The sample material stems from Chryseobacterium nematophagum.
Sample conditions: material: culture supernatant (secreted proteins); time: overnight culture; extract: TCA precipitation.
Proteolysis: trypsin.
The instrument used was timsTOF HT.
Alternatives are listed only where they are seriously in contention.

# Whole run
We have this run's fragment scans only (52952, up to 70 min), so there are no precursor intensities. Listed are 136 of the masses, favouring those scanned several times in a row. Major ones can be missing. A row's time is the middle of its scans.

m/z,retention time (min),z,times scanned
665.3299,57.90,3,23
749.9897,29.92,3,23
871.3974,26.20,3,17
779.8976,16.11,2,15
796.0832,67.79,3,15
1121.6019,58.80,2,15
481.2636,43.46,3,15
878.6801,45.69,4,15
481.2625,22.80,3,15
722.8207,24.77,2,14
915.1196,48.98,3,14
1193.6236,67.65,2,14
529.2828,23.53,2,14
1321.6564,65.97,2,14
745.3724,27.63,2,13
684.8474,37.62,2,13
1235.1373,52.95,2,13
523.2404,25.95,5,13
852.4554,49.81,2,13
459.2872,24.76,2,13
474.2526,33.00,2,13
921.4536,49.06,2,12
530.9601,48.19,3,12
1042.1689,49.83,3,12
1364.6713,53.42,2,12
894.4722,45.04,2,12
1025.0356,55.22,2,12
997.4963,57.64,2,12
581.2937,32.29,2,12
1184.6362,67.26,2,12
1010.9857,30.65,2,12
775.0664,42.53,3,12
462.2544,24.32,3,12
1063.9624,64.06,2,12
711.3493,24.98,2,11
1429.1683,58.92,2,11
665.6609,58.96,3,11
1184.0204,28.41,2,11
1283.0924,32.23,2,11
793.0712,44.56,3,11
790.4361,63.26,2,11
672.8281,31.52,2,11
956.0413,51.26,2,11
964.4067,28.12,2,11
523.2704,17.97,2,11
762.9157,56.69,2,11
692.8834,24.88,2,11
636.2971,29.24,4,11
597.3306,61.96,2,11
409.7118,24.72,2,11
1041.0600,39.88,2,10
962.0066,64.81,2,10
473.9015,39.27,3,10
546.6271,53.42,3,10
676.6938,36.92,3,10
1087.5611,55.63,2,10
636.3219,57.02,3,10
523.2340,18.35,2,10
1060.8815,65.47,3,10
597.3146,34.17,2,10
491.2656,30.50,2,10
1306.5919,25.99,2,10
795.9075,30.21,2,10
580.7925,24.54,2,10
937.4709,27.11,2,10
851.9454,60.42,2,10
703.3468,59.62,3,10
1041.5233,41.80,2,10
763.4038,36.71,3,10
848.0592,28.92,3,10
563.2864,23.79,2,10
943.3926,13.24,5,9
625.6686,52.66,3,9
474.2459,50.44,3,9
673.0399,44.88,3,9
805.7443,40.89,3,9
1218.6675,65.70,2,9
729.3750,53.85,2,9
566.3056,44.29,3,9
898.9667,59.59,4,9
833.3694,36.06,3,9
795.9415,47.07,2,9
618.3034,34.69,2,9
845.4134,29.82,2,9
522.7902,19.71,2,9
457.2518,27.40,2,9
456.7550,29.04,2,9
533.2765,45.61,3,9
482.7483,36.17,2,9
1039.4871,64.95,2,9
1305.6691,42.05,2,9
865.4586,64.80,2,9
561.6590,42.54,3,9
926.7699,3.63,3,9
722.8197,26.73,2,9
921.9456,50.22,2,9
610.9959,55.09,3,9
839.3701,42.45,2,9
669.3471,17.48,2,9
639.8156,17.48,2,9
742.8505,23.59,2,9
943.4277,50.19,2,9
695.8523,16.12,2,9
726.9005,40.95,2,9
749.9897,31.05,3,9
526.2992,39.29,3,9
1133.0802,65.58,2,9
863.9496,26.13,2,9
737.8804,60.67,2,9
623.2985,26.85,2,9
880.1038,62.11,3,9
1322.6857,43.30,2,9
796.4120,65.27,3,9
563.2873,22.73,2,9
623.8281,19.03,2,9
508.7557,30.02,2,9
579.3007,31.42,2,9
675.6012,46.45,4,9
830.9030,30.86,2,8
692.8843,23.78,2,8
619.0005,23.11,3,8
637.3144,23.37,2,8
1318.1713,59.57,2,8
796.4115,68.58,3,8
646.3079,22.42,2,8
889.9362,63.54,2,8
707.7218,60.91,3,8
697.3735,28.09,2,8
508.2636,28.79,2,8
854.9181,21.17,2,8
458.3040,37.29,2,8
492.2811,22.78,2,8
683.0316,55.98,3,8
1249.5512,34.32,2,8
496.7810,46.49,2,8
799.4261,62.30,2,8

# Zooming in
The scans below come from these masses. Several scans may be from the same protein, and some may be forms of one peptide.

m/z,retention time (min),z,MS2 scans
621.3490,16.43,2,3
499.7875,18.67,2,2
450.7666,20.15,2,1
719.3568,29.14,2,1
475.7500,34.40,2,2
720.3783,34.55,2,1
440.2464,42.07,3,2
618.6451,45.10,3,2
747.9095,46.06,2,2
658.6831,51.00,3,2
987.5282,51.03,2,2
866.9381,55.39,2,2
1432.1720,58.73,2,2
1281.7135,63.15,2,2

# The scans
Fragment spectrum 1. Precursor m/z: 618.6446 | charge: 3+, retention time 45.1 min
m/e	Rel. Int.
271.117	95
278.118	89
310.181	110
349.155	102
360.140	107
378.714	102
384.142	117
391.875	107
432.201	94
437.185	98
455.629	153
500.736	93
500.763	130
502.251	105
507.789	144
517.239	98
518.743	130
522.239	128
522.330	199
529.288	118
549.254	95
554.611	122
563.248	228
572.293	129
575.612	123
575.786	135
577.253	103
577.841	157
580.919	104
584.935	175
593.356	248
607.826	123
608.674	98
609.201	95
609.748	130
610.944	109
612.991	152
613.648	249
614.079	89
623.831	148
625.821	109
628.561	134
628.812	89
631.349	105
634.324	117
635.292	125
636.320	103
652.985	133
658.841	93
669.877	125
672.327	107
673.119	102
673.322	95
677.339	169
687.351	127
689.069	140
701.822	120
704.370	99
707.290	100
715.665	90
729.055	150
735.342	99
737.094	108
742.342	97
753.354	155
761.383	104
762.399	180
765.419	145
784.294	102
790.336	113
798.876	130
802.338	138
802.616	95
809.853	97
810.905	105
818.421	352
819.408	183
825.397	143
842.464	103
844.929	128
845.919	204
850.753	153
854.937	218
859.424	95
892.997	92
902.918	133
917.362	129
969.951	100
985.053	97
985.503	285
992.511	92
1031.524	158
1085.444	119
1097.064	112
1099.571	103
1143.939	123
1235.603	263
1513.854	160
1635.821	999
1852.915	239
Fragment annotation:
y2 +YK: 310.181
y4 +VI: 522.330
y5 +A: 593.356
y6++ +Y: 378.714
y8 +DN: 985.503
y11++ +FFK: 704.370
y12++ +N: 761.383
y13 +N: 1635.821
y13++: 818.421
y14-H2O++: 844.929
Proposed sequence: FANNFFKDNYAVIYK
Confidence: 0.99
From: Insulinase family protein (D1632_00705, A0A3M7LG34)

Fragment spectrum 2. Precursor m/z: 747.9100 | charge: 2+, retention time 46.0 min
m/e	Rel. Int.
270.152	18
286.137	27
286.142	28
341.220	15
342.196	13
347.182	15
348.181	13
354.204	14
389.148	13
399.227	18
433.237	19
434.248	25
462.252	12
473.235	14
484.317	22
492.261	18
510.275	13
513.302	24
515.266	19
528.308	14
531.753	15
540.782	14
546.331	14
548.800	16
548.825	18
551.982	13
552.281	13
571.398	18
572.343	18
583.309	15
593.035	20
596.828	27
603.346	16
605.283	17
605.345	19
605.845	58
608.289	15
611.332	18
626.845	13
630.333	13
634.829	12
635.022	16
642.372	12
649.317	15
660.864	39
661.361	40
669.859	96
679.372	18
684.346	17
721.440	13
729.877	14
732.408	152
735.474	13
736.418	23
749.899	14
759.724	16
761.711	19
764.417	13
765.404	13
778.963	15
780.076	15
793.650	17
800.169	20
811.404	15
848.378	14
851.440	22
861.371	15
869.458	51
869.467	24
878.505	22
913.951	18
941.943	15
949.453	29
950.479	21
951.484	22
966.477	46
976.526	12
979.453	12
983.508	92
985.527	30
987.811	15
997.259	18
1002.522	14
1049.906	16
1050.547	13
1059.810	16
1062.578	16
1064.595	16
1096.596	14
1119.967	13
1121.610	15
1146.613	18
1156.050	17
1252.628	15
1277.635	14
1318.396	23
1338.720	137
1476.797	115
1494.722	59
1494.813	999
Fragment annotation:
y4: 433.237
y5 +L: 546.331
y6 +W: 732.408
y7 +H: 869.467
y8 +N: 983.508
y8++: 492.261
y9 +L: 1096.596
y9++: 548.800
y10++ +L: 605.345
y11 +E: 1338.720
y11++: 669.859
b3 +GVE: 286.142
b4 +L: 399.227
b9: 1062.578
y5-H2O: 528.308
y8-NH3: 966.477
y10-NH3++: 596.828
y11-H2O++: 660.864
y11-NH3++: 661.361
b10-NH3: 1146.613
b11-H2O++: 630.333
precursor: 1494.813
int(LLN): 341.220
int(WLTN): 515.266
Proposed sequence: GVELLNHWLTNAK
Confidence: 0.99
From: Insulinase family protein (D1632_00705, A0A3M7LG34)

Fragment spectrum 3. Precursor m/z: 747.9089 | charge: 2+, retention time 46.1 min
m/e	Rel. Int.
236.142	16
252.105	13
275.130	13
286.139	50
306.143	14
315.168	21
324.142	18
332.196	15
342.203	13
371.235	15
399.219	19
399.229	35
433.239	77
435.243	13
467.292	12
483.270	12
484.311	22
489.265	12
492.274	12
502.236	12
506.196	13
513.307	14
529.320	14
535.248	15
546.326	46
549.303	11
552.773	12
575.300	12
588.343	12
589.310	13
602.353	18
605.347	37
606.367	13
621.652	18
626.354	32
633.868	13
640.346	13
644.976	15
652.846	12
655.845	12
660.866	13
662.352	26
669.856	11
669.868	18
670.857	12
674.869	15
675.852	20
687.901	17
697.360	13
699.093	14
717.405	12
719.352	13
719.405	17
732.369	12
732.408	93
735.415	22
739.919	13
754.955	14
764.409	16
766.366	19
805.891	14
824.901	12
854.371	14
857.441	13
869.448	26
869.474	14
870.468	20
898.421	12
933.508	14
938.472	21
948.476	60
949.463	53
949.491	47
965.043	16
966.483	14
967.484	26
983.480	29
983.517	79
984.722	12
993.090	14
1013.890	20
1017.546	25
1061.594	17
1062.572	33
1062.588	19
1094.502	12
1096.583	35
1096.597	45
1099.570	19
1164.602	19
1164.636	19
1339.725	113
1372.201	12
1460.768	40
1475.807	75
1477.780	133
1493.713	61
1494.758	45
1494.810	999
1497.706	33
The same precursor as scan 2 and at about the same time. The peaks in common include that scan's y4, y5, y6, y7, y8, y9, y10++ and y11++.
Fragment annotation:
y3 +NAK: 332.196
y4 +T: 433.239
y5 +L: 546.326
y6 +W: 732.408
y7 +H: 869.474
y7++: 435.243
y8 +N: 983.517
y9 +L: 1096.583
y10++ +L: 605.347
y11++ +E: 669.856
y12++ +V: 719.405
b3 +GVE: 286.139
b4 +L: 399.219
b6 +LN: 626.354
b8 +HW: 949.491
b9 +L: 1062.572
y3-NH3: 315.168
y8-NH3: 966.483
y11-H2O++: 660.866
precursor: 1494.810
Proposed sequence: GVELLNHWLTNAK
Confidence: 0.99
From: Insulinase family protein (D1632_00705, A0A3M7LG34)

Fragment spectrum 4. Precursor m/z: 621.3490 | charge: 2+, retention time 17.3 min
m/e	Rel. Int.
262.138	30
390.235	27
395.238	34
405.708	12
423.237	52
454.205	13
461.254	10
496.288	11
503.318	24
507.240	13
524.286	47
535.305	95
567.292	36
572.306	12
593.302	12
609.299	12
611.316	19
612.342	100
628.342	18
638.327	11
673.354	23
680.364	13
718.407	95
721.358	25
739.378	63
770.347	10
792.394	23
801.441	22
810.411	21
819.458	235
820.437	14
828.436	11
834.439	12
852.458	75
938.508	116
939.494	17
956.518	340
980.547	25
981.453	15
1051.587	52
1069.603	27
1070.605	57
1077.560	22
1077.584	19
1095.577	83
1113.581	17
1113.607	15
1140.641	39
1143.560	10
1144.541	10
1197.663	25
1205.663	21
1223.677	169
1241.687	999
Fragment annotation:
y2 +DK: 262.138
y3 +K: 390.235
y4 +I: 503.318
y6 +SQ: 718.407
y7 +T: 819.458
y8 +H: 956.518
y9 +I: 1069.603
y9++: 535.305
y10 +A: 1140.641
b4: 423.237
b5 +T: 524.286
b6 +S: 611.316
b7 +Q: 739.378
b8 +I: 852.458
b9 +K: 980.547
b10 +D: 1095.577
y7-H2O: 801.441
y8-H2O: 938.508
y8-NH3: 939.494
y9-H2O: 1051.587
b6-H2O: 593.302
b7-H2O: 721.358
b8-H2O: 834.439
b10-H2O: 1077.560
a4: 395.238
a5: 496.288
precursor-H2O++: 612.342
precursor: 1241.687
int(HTSQ): 454.205
Proposed sequence: TAIHTSQIKDK
Confidence: 0.99
From: Insulinase family protein (D1632_00705, A0A3M7LG34)

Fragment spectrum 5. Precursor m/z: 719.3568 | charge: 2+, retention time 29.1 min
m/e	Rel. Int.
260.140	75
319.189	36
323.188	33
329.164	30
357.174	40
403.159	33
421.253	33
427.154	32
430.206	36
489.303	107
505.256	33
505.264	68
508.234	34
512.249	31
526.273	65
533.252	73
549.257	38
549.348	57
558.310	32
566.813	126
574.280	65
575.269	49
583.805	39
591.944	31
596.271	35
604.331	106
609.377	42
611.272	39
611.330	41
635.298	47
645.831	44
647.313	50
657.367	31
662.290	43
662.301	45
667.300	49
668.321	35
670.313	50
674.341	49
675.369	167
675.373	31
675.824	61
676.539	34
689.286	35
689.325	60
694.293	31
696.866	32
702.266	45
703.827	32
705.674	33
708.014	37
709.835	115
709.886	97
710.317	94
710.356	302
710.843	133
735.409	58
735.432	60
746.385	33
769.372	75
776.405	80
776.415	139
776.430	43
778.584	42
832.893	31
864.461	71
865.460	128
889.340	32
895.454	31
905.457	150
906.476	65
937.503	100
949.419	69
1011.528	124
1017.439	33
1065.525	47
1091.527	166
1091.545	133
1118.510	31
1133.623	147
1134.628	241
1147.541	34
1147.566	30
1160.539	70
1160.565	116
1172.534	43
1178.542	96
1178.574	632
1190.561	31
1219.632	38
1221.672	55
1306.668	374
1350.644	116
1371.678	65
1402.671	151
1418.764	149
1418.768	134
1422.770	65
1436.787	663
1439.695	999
Fragment annotation:
y5: 489.303
y6 +D: 604.331
y7 +A: 675.369
y8 +T: 776.415
y9 +E: 905.457
y10 +W: 1091.545
y11 +S: 1178.574
y12 +K: 1306.668
b2 +MK: 260.140
b4 +SW: 533.252
b5 +E: 662.301
b8 +TAD: 949.419
b11 +GLA: 1190.561
y7-H2O: 657.367
y11-H2O: 1160.565
b3-H2O: 329.164
b11-H2O: 1172.534
precursor-H2O++: 710.356
precursor-NH3++: 710.843
int(SWE): 403.159
Proposed sequence: MKSWETADGLATK
Confidence: 0.99
From: Insulinase family protein (D1632_00705, A0A3M7LG34)

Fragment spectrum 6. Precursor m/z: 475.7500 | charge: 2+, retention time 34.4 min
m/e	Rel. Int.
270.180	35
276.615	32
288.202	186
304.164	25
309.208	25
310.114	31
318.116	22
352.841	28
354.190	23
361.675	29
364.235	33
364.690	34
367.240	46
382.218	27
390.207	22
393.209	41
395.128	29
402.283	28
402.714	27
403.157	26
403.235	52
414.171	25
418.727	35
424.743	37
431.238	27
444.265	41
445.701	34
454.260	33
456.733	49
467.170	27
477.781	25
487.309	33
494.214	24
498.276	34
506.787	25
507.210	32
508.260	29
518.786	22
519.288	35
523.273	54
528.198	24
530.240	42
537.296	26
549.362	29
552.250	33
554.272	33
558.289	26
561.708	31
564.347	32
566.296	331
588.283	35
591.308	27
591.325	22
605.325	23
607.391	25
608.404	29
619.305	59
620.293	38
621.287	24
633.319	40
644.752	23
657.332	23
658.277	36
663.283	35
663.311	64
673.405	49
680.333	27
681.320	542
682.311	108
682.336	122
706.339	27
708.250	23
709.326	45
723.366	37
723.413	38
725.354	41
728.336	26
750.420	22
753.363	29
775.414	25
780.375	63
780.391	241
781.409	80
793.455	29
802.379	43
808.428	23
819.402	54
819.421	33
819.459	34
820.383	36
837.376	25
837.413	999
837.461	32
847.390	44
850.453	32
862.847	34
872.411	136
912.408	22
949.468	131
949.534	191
Fragment annotation:
y2 +LR: 288.202
y3 +D: 403.235
y4 +Y: 566.296
y5 +D: 681.320
y6 +V: 780.391
y7 +G: 837.413
b3 +LGV: 270.180
b6 +DYD: 663.311
y7-H2O: 819.402
y7-NH3: 820.383
int(DYDL): 507.210
Proposed sequence: LGVDYDLR
Confidence: 0.99
From: Insulinase family protein (D1632_00705, A0A3M7LG34)

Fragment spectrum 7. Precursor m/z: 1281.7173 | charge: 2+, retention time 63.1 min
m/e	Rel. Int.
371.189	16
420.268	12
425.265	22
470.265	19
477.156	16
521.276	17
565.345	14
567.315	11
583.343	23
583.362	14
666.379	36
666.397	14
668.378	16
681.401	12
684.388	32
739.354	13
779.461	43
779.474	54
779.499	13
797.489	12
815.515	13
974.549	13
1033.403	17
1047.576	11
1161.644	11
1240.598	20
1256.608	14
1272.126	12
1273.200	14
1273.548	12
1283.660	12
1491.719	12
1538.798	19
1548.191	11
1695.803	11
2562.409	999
Fragment annotation:
b3 +EIQ: 371.189
b4 +V: 470.265
b5 +L: 583.343
b6 +T: 684.388
b7 +L: 797.489
b5-H2O: 565.345
b6-H2O: 666.379
b7-H2O: 779.461
precursor-NH3++: 1273.200
precursor: 2562.409
Proposed sequence: EIQVLTLPQLTSFYDSEIKPLK
Confidence: 0.60
Other possibilities: another sequence or form (0.40)
From: Insulinase family protein (D1632_00705, A0A3M7LG34), if the peptide is right

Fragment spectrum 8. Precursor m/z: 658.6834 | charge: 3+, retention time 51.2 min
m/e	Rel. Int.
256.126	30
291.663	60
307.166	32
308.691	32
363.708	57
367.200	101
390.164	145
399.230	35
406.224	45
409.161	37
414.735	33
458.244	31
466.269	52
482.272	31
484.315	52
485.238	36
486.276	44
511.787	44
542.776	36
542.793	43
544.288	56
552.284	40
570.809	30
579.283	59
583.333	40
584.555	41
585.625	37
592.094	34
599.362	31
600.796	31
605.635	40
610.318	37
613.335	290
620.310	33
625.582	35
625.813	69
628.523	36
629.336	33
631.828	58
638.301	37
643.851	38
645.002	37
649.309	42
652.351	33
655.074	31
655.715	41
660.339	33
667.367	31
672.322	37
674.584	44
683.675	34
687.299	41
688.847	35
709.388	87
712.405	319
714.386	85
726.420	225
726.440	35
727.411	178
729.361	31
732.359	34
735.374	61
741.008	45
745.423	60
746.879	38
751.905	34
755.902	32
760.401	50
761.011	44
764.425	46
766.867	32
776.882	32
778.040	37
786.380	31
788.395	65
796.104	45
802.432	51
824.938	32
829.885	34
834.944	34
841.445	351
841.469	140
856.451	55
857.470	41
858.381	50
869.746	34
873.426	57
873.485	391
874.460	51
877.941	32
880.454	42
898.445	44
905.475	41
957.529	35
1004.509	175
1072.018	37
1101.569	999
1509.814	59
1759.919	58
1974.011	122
Fragment annotation:
y3 +YGK: 367.200
y4 +V: 466.269
y5 +F: 613.335
y5++: 307.166
y6 +V: 712.405
y7 +E: 841.445
y8 +Y: 1004.509
y9 +P: 1101.569
y11++ +QF: 688.847
b4: 484.315
b6 +NQ: 726.420
b6++: 363.708
b7 +F: 873.485
b10++ +PYE: 631.828
y9-NH3++: 542.776
b6-NH3: 709.388
b7-NH3: 856.451
b15-H2O++: 905.475
int(PYE): 390.164
int(ELNQ): 485.238
int(PYEVFV): 735.374
Proposed sequence: IKELNQFPYEVFVYGK
Confidence: 0.99
From: Insulinase family protein (D1632_00705, A0A3M7LG34)

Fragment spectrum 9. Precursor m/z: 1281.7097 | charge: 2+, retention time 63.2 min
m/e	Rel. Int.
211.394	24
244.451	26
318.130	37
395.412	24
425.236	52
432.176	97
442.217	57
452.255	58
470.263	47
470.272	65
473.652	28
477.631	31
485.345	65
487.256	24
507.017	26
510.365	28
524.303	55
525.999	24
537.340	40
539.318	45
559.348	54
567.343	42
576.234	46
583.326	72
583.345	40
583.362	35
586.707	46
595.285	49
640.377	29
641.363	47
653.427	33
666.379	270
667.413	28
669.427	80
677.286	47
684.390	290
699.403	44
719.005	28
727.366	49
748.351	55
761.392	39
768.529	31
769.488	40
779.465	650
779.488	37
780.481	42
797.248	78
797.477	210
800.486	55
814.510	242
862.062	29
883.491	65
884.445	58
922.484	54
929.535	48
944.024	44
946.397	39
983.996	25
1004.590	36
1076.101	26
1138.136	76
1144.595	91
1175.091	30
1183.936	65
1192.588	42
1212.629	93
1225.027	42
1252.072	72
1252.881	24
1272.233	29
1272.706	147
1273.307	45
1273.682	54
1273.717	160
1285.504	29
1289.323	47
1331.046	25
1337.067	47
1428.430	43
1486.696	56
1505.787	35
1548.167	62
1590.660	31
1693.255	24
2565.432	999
Fragment annotation:
y4: 485.345
y7 +SEI: 814.510
y8 +D: 929.535
b4: 470.263
b5 +L: 583.345
b6 +T: 684.390
b7 +L: 797.477
b4-H2O: 452.255
b6-H2O: 666.379
b7-H2O: 779.465
b9-H2O: 1004.590
precursor-H2O++: 1272.706
Proposed sequence: EIQVLTLPQLTSFYDSEIKPLK
Confidence: 0.90
From: Insulinase family protein (D1632_00705, A0A3M7LG34)

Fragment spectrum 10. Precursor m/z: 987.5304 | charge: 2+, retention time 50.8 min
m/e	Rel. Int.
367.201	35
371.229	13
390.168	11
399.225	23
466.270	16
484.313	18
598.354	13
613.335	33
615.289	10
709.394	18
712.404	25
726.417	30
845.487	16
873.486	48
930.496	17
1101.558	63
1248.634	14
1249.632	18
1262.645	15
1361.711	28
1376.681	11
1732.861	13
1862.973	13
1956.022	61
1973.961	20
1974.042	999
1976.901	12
Same neutral mass as scan 8, in a different charge state and at about the same time. The peaks in common include that scan's b4, b6, b7, y3, y4, y5, y6 and y9.
Fragment annotation:
y3 +YGK: 367.201
y4 +V: 466.270
y5 +F: 613.335
y6 +V: 712.404
y9 +PYE: 1101.558
y10 +F: 1248.634
y11 +Q: 1376.681
y14 +ELN: 1732.861
b3 +IKE: 371.229
b4 +L: 484.313
b5 +N: 598.354
b6 +Q: 726.417
b7 +F: 873.486
b10 +PYE: 1262.645
b11 +V: 1361.711
b6-NH3: 709.394
a7: 845.487
precursor: 1974.042
int(PYE): 390.168
y10 isotope: 1249.632
Proposed sequence: IKELNQFPYEVFVYGK
Confidence: 0.99
From: Insulinase family protein (D1632_00705, A0A3M7LG34)

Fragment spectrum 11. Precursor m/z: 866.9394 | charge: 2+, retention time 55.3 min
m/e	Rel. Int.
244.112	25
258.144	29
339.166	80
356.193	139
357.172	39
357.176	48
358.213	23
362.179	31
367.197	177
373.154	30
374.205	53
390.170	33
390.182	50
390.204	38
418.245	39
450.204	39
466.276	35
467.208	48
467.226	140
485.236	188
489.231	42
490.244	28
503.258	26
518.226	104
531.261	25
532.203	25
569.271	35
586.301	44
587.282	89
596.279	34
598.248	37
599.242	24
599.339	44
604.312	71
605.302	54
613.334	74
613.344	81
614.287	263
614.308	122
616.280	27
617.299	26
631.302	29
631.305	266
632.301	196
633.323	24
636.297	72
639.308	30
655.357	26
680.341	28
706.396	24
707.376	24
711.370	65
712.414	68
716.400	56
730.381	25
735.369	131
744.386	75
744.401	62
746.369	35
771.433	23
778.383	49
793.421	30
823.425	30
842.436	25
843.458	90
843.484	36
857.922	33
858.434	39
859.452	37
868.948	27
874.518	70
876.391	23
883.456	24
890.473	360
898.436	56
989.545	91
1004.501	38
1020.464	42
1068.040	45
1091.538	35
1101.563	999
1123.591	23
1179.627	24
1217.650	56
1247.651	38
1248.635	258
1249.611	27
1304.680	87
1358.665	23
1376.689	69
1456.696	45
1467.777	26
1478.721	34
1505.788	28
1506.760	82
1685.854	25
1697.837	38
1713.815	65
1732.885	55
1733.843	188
Compared with scan 8, this peptide measures about 241.16 Da lighter. Recurring here: that scan's y3, y5, y8 and y9.
Fragment annotation:
y3 +YGK: 367.197
y5 +FV: 613.334
y8 +YEV: 1004.501
y9 +P: 1101.563
y10 +F: 1248.635
y11 +Q: 1376.689
b3 +ELN: 357.176
b4 +Q: 485.236
b5 +F: 632.301
y7-H2O: 823.425
y11-H2O: 1358.665
y11-NH3++: 680.341
b3-H2O: 339.166
b4-H2O: 467.226
b5-H2O: 614.287
a5: 604.312
precursor-H2O++: 857.922
int(LNQ): 356.193
int(PYEV): 489.231
int(LNQF): 503.258
int(PYEVFV): 735.369
Proposed sequence: ELNQFPYEVFVYGK
Confidence: 0.99
From: Insulinase family protein (D1632_00705, A0A3M7LG34)

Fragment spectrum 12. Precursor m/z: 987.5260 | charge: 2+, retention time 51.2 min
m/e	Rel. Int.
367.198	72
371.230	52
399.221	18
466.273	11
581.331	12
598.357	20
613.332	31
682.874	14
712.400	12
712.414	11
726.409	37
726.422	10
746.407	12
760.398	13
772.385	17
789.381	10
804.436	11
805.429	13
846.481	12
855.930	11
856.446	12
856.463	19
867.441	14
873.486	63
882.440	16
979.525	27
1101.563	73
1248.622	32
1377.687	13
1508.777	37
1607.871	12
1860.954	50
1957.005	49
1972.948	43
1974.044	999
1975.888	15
Same precursor as scan 10 and at about the same time. The peaks in common include that scan's b6, b7, y3, y4, y5, y6, y9 and y10.
Fragment annotation:
y3 +YGK: 367.198
y4 +V: 466.273
y5 +F: 613.332
y6 +V: 712.400
y9 +PYE: 1101.563
y10 +F: 1248.622
y15: 1860.954
b3 +IKE: 371.230
b5 +LN: 598.357
b6 +Q: 726.409
b7 +F: 873.486
b12: 1508.777
b13 +V: 1607.871
b13++: 804.436
b5-NH3: 581.331
b7-NH3: 856.463
precursor: 1974.044
Proposed sequence: IKELNQFPYEVFVYGK
Confidence: 0.99
From: Insulinase family protein (D1632_00705, A0A3M7LG34)

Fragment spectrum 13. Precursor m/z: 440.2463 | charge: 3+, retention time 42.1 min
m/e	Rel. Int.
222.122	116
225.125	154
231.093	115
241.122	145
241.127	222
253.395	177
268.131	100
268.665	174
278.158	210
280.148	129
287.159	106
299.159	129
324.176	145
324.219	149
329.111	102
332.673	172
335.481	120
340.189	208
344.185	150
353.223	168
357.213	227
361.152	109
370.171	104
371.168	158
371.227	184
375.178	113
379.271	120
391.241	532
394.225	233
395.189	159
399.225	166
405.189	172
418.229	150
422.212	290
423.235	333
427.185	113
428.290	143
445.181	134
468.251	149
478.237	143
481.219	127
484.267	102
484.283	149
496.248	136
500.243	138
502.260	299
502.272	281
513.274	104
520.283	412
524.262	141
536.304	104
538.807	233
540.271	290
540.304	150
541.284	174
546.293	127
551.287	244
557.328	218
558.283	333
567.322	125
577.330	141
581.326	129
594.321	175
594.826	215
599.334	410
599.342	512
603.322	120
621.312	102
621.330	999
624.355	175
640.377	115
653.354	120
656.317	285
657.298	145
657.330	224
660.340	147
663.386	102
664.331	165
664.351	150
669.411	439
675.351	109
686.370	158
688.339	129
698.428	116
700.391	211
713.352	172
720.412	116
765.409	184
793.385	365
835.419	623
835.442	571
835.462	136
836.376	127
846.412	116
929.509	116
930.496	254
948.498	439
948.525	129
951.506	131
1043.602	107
Fragment annotation:
y2 +MK: 278.158
y3 +L: 391.241
y4 +E: 520.283
y5 +T: 621.330
y7 +DV: 835.419
y8 +I: 948.498
y9++ +K: 538.807
y10++ +E: 603.322
b3 +LEK: 371.227
b5 +ID: 599.342
y4-H2O: 502.272
y8-H2O: 930.496
y10-H2O++: 594.321
b2-H2O: 225.125
b3-H2O: 353.223
b5-H2O: 581.326
int(TEL): 344.185
int(KID): 357.213
y10-H2O++ isotope: 594.826
Proposed sequence: LEKIDVTELMK
Confidence: 0.99
From: Insulinase family protein (D1632_00705, A0A3M7LG34)

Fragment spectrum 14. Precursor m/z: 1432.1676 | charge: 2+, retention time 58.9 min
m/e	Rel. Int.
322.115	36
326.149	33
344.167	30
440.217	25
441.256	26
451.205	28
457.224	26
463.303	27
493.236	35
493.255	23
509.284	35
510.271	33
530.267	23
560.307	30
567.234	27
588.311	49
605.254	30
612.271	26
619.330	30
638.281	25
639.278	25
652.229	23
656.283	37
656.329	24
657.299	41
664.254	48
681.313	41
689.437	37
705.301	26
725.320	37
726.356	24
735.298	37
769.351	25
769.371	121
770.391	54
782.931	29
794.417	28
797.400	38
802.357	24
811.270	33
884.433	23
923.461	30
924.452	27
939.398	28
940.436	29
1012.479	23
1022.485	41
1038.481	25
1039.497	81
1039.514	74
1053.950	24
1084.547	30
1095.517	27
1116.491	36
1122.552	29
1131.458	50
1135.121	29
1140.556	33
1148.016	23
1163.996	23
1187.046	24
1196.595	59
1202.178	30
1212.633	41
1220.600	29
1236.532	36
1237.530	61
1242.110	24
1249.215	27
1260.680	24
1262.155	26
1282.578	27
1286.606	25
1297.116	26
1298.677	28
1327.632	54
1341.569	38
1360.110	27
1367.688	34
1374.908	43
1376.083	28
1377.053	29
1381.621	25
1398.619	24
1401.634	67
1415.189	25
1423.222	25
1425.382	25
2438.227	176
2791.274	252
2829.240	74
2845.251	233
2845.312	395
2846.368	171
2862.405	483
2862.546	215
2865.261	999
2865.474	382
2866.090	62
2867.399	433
Fragment annotation:
y5: 681.313
y6 +I: 794.417
y7 +E: 923.461
y8 +D: 1038.481
y12++: 769.351
b4: 493.236
b5 +Y: 656.283
b6 +I: 769.371
b8 +NG: 940.436
b9 +V: 1039.514
b10 +T: 1140.556
y18-H2O++: 1095.517
b5-H2O: 638.281
b9-NH3: 1022.485
b10-H2O: 1122.552
Proposed sequence: LYDTYINGVTWEQELDEINQYEK
Confidence: 0.90
From: Insulinase family protein (D1632_00705, A0A3M7LG34)

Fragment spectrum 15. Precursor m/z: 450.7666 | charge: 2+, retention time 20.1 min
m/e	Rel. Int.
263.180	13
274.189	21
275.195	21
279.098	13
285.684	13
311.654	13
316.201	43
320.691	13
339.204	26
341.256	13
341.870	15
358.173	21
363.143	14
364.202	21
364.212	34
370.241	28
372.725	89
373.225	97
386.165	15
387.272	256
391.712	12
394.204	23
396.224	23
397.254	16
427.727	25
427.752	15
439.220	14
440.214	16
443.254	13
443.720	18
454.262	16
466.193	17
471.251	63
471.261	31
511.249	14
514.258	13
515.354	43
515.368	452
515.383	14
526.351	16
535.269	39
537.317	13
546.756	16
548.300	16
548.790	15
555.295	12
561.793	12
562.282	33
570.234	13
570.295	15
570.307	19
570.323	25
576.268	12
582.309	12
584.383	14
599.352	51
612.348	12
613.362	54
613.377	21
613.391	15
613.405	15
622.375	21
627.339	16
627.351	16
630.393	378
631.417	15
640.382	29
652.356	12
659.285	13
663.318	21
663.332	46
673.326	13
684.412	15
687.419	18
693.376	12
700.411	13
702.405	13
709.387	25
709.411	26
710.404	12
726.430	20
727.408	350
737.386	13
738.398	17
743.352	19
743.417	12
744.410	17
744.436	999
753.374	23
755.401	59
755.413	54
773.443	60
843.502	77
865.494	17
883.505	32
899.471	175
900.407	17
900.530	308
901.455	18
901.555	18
Fragment annotation:
y2 +VR: 274.189
y3 +L: 387.272
y4 +K: 515.368
y5 +D: 630.393
y6 +N: 744.436
y6++: 372.725
y7 +V: 843.502
b4: 386.165
b5 +K: 514.258
b6 +L: 627.351
y3-NH3: 370.241
y5-NH3: 613.362
y6-H2O: 726.430
y6-NH3: 727.408
y6-NH3++: 364.212
b7-NH3: 709.387
a4: 358.173
a6: 599.352
precursor: 900.530
int(KLV): 341.256
Proposed sequence: GVNDKLVR
Confidence: 0.99
From: Insulinase family protein (D1632_00705, A0A3M7LG34)

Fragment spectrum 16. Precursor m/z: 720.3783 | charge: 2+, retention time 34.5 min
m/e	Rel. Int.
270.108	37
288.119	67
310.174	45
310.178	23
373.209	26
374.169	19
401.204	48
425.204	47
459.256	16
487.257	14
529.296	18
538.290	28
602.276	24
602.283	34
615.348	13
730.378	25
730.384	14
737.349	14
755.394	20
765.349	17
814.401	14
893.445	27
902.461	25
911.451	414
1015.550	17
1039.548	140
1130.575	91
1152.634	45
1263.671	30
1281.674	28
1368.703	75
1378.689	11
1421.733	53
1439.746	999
Fragment annotation:
y2 +YK: 310.174
y3 +D: 425.204
y4 +I: 538.290
y6 +EF: 814.401
y7 +P: 911.451
y8 +K: 1039.548
y9 +I: 1152.634
y10 +E: 1281.674
y11 +S: 1368.703
b3 +ASE: 288.119
b4 +I: 401.204
b5 +K: 529.296
b7 +PE: 755.394
b8 +F: 902.461
b9 +I: 1015.550
b10 +D: 1130.575
y7-H2O: 893.445
y10-H2O: 1263.671
b3-H2O: 270.108
a4: 373.209
precursor: 1439.746
int(PEF): 374.169
int(PEFI): 487.257
int(PEFID): 602.283
int(PEFIDY): 765.349
Proposed sequence: ASEIKPEFIDYK
Confidence: 0.99
From: Insulinase family protein (D1632_00705, A0A3M7LG34)

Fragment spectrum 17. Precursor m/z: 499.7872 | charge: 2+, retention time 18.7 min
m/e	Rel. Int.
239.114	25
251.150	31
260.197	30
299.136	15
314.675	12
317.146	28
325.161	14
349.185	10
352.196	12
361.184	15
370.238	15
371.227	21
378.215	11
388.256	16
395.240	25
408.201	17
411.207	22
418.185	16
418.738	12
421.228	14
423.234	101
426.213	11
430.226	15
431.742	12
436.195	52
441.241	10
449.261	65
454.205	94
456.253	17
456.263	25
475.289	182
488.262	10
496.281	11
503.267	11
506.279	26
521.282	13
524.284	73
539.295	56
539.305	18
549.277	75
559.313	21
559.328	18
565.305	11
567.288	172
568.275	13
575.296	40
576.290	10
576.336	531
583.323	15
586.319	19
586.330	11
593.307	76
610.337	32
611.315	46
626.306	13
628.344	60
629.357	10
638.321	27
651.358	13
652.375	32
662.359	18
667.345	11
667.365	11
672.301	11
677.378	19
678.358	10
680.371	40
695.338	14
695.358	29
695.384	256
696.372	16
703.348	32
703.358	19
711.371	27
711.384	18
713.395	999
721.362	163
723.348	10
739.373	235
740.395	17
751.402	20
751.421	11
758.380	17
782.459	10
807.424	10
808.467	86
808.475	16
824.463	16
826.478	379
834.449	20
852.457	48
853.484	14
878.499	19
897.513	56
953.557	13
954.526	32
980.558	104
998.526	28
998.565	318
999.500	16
Against scan 4, this peptide measures about 243.12 Da lighter. Shared peaks include scan 4's b4, b5, b6, b7 and b8. Moved by the same mass: that scan's y4 to 260.197 (y2 here), y6 to 475.289 (y4 here), y7 to 576.336 (y5 here), y8 to 713.395 (y6 here), y9 to 826.478 (y7 here).
Fragment annotation:
y2 +IK: 260.197
y3 +Q: 388.256
y4 +S: 475.289
y5 +T: 576.336
y6 +H: 713.395
y7 +I: 826.478
y8 +A: 897.513
y8++: 449.261
b4: 423.234
b5 +T: 524.284
b6 +S: 611.315
b7 +Q: 739.373
b8 +I: 852.457
y3-NH3: 371.227
y5-NH3: 559.313
y6-H2O: 695.384
y6-NH3: 696.372
y7-H2O: 808.467
b6-H2O: 593.307
b7-H2O: 721.362
b7-H2O++: 361.184
b8-H2O: 834.449
a4: 395.240
a6: 583.323
a8: 824.463
precursor: 998.565
int(HT): 239.114
int(IH): 251.150
int(TSQ-H2O): 299.136
int(TSQ): 317.146
int(IHT): 352.196
int(HTSQ): 454.205
Proposed sequence: TAIHTSQIK
Confidence: 0.99
From: Insulinase family protein (D1632_00705, A0A3M7LG34)

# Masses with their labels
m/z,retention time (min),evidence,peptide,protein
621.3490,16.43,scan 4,TAIHTSQIKDK,Insulinase family protein (A0A3M7LG34)
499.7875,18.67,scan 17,TAIHTSQIK,Insulinase family protein (A0A3M7LG34)
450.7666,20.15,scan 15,GVNDKLVR,Insulinase family protein (A0A3M7LG34)
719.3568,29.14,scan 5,MKSWETADGLATK,Insulinase family protein (A0A3M7LG34)
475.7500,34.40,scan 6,LGVDYDLR,Insulinase family protein (A0A3M7LG34)
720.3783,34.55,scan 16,ASEIKPEFIDYK,Insulinase family protein (A0A3M7LG34)
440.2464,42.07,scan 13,LEKIDVTELMK,Insulinase family protein (A0A3M7LG34)
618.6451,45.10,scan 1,FANNFFKDNYAVIYK,Insulinase family protein (A0A3M7LG34)
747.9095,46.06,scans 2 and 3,GVELLNHWLTNAK,Insulinase family protein (A0A3M7LG34)
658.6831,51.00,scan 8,IKELNQFPYEVFVYGK,Insulinase family protein (A0A3M7LG34)
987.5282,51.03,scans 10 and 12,IKELNQFPYEVFVYGK,Insulinase family protein (A0A3M7LG34)
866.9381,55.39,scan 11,ELNQFPYEVFVYGK,Insulinase family protein (A0A3M7LG34)
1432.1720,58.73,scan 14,LYDTYINGVTWEQELDEINQYEK,Insulinase family protein (A0A3M7LG34)
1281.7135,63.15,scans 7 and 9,EIQVLTLPQLTSFYDSEIKPLK,Insulinase family protein (A0A3M7LG34)

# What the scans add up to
- Scans 1, 2, 3, 4, 5, 6, 8, 9, 10, 11, 12, 13, 14, 15, 16 and 17: 13 peptides of Insulinase family protein (D1632_00705, A0A3M7LG34). These scans cover residues 438-473, 482-496, 499-506, 534-556, 639-651, 703-713, 715-730, 902-909 and 915-936 of its 970 residues. Scan 7 may belong here too.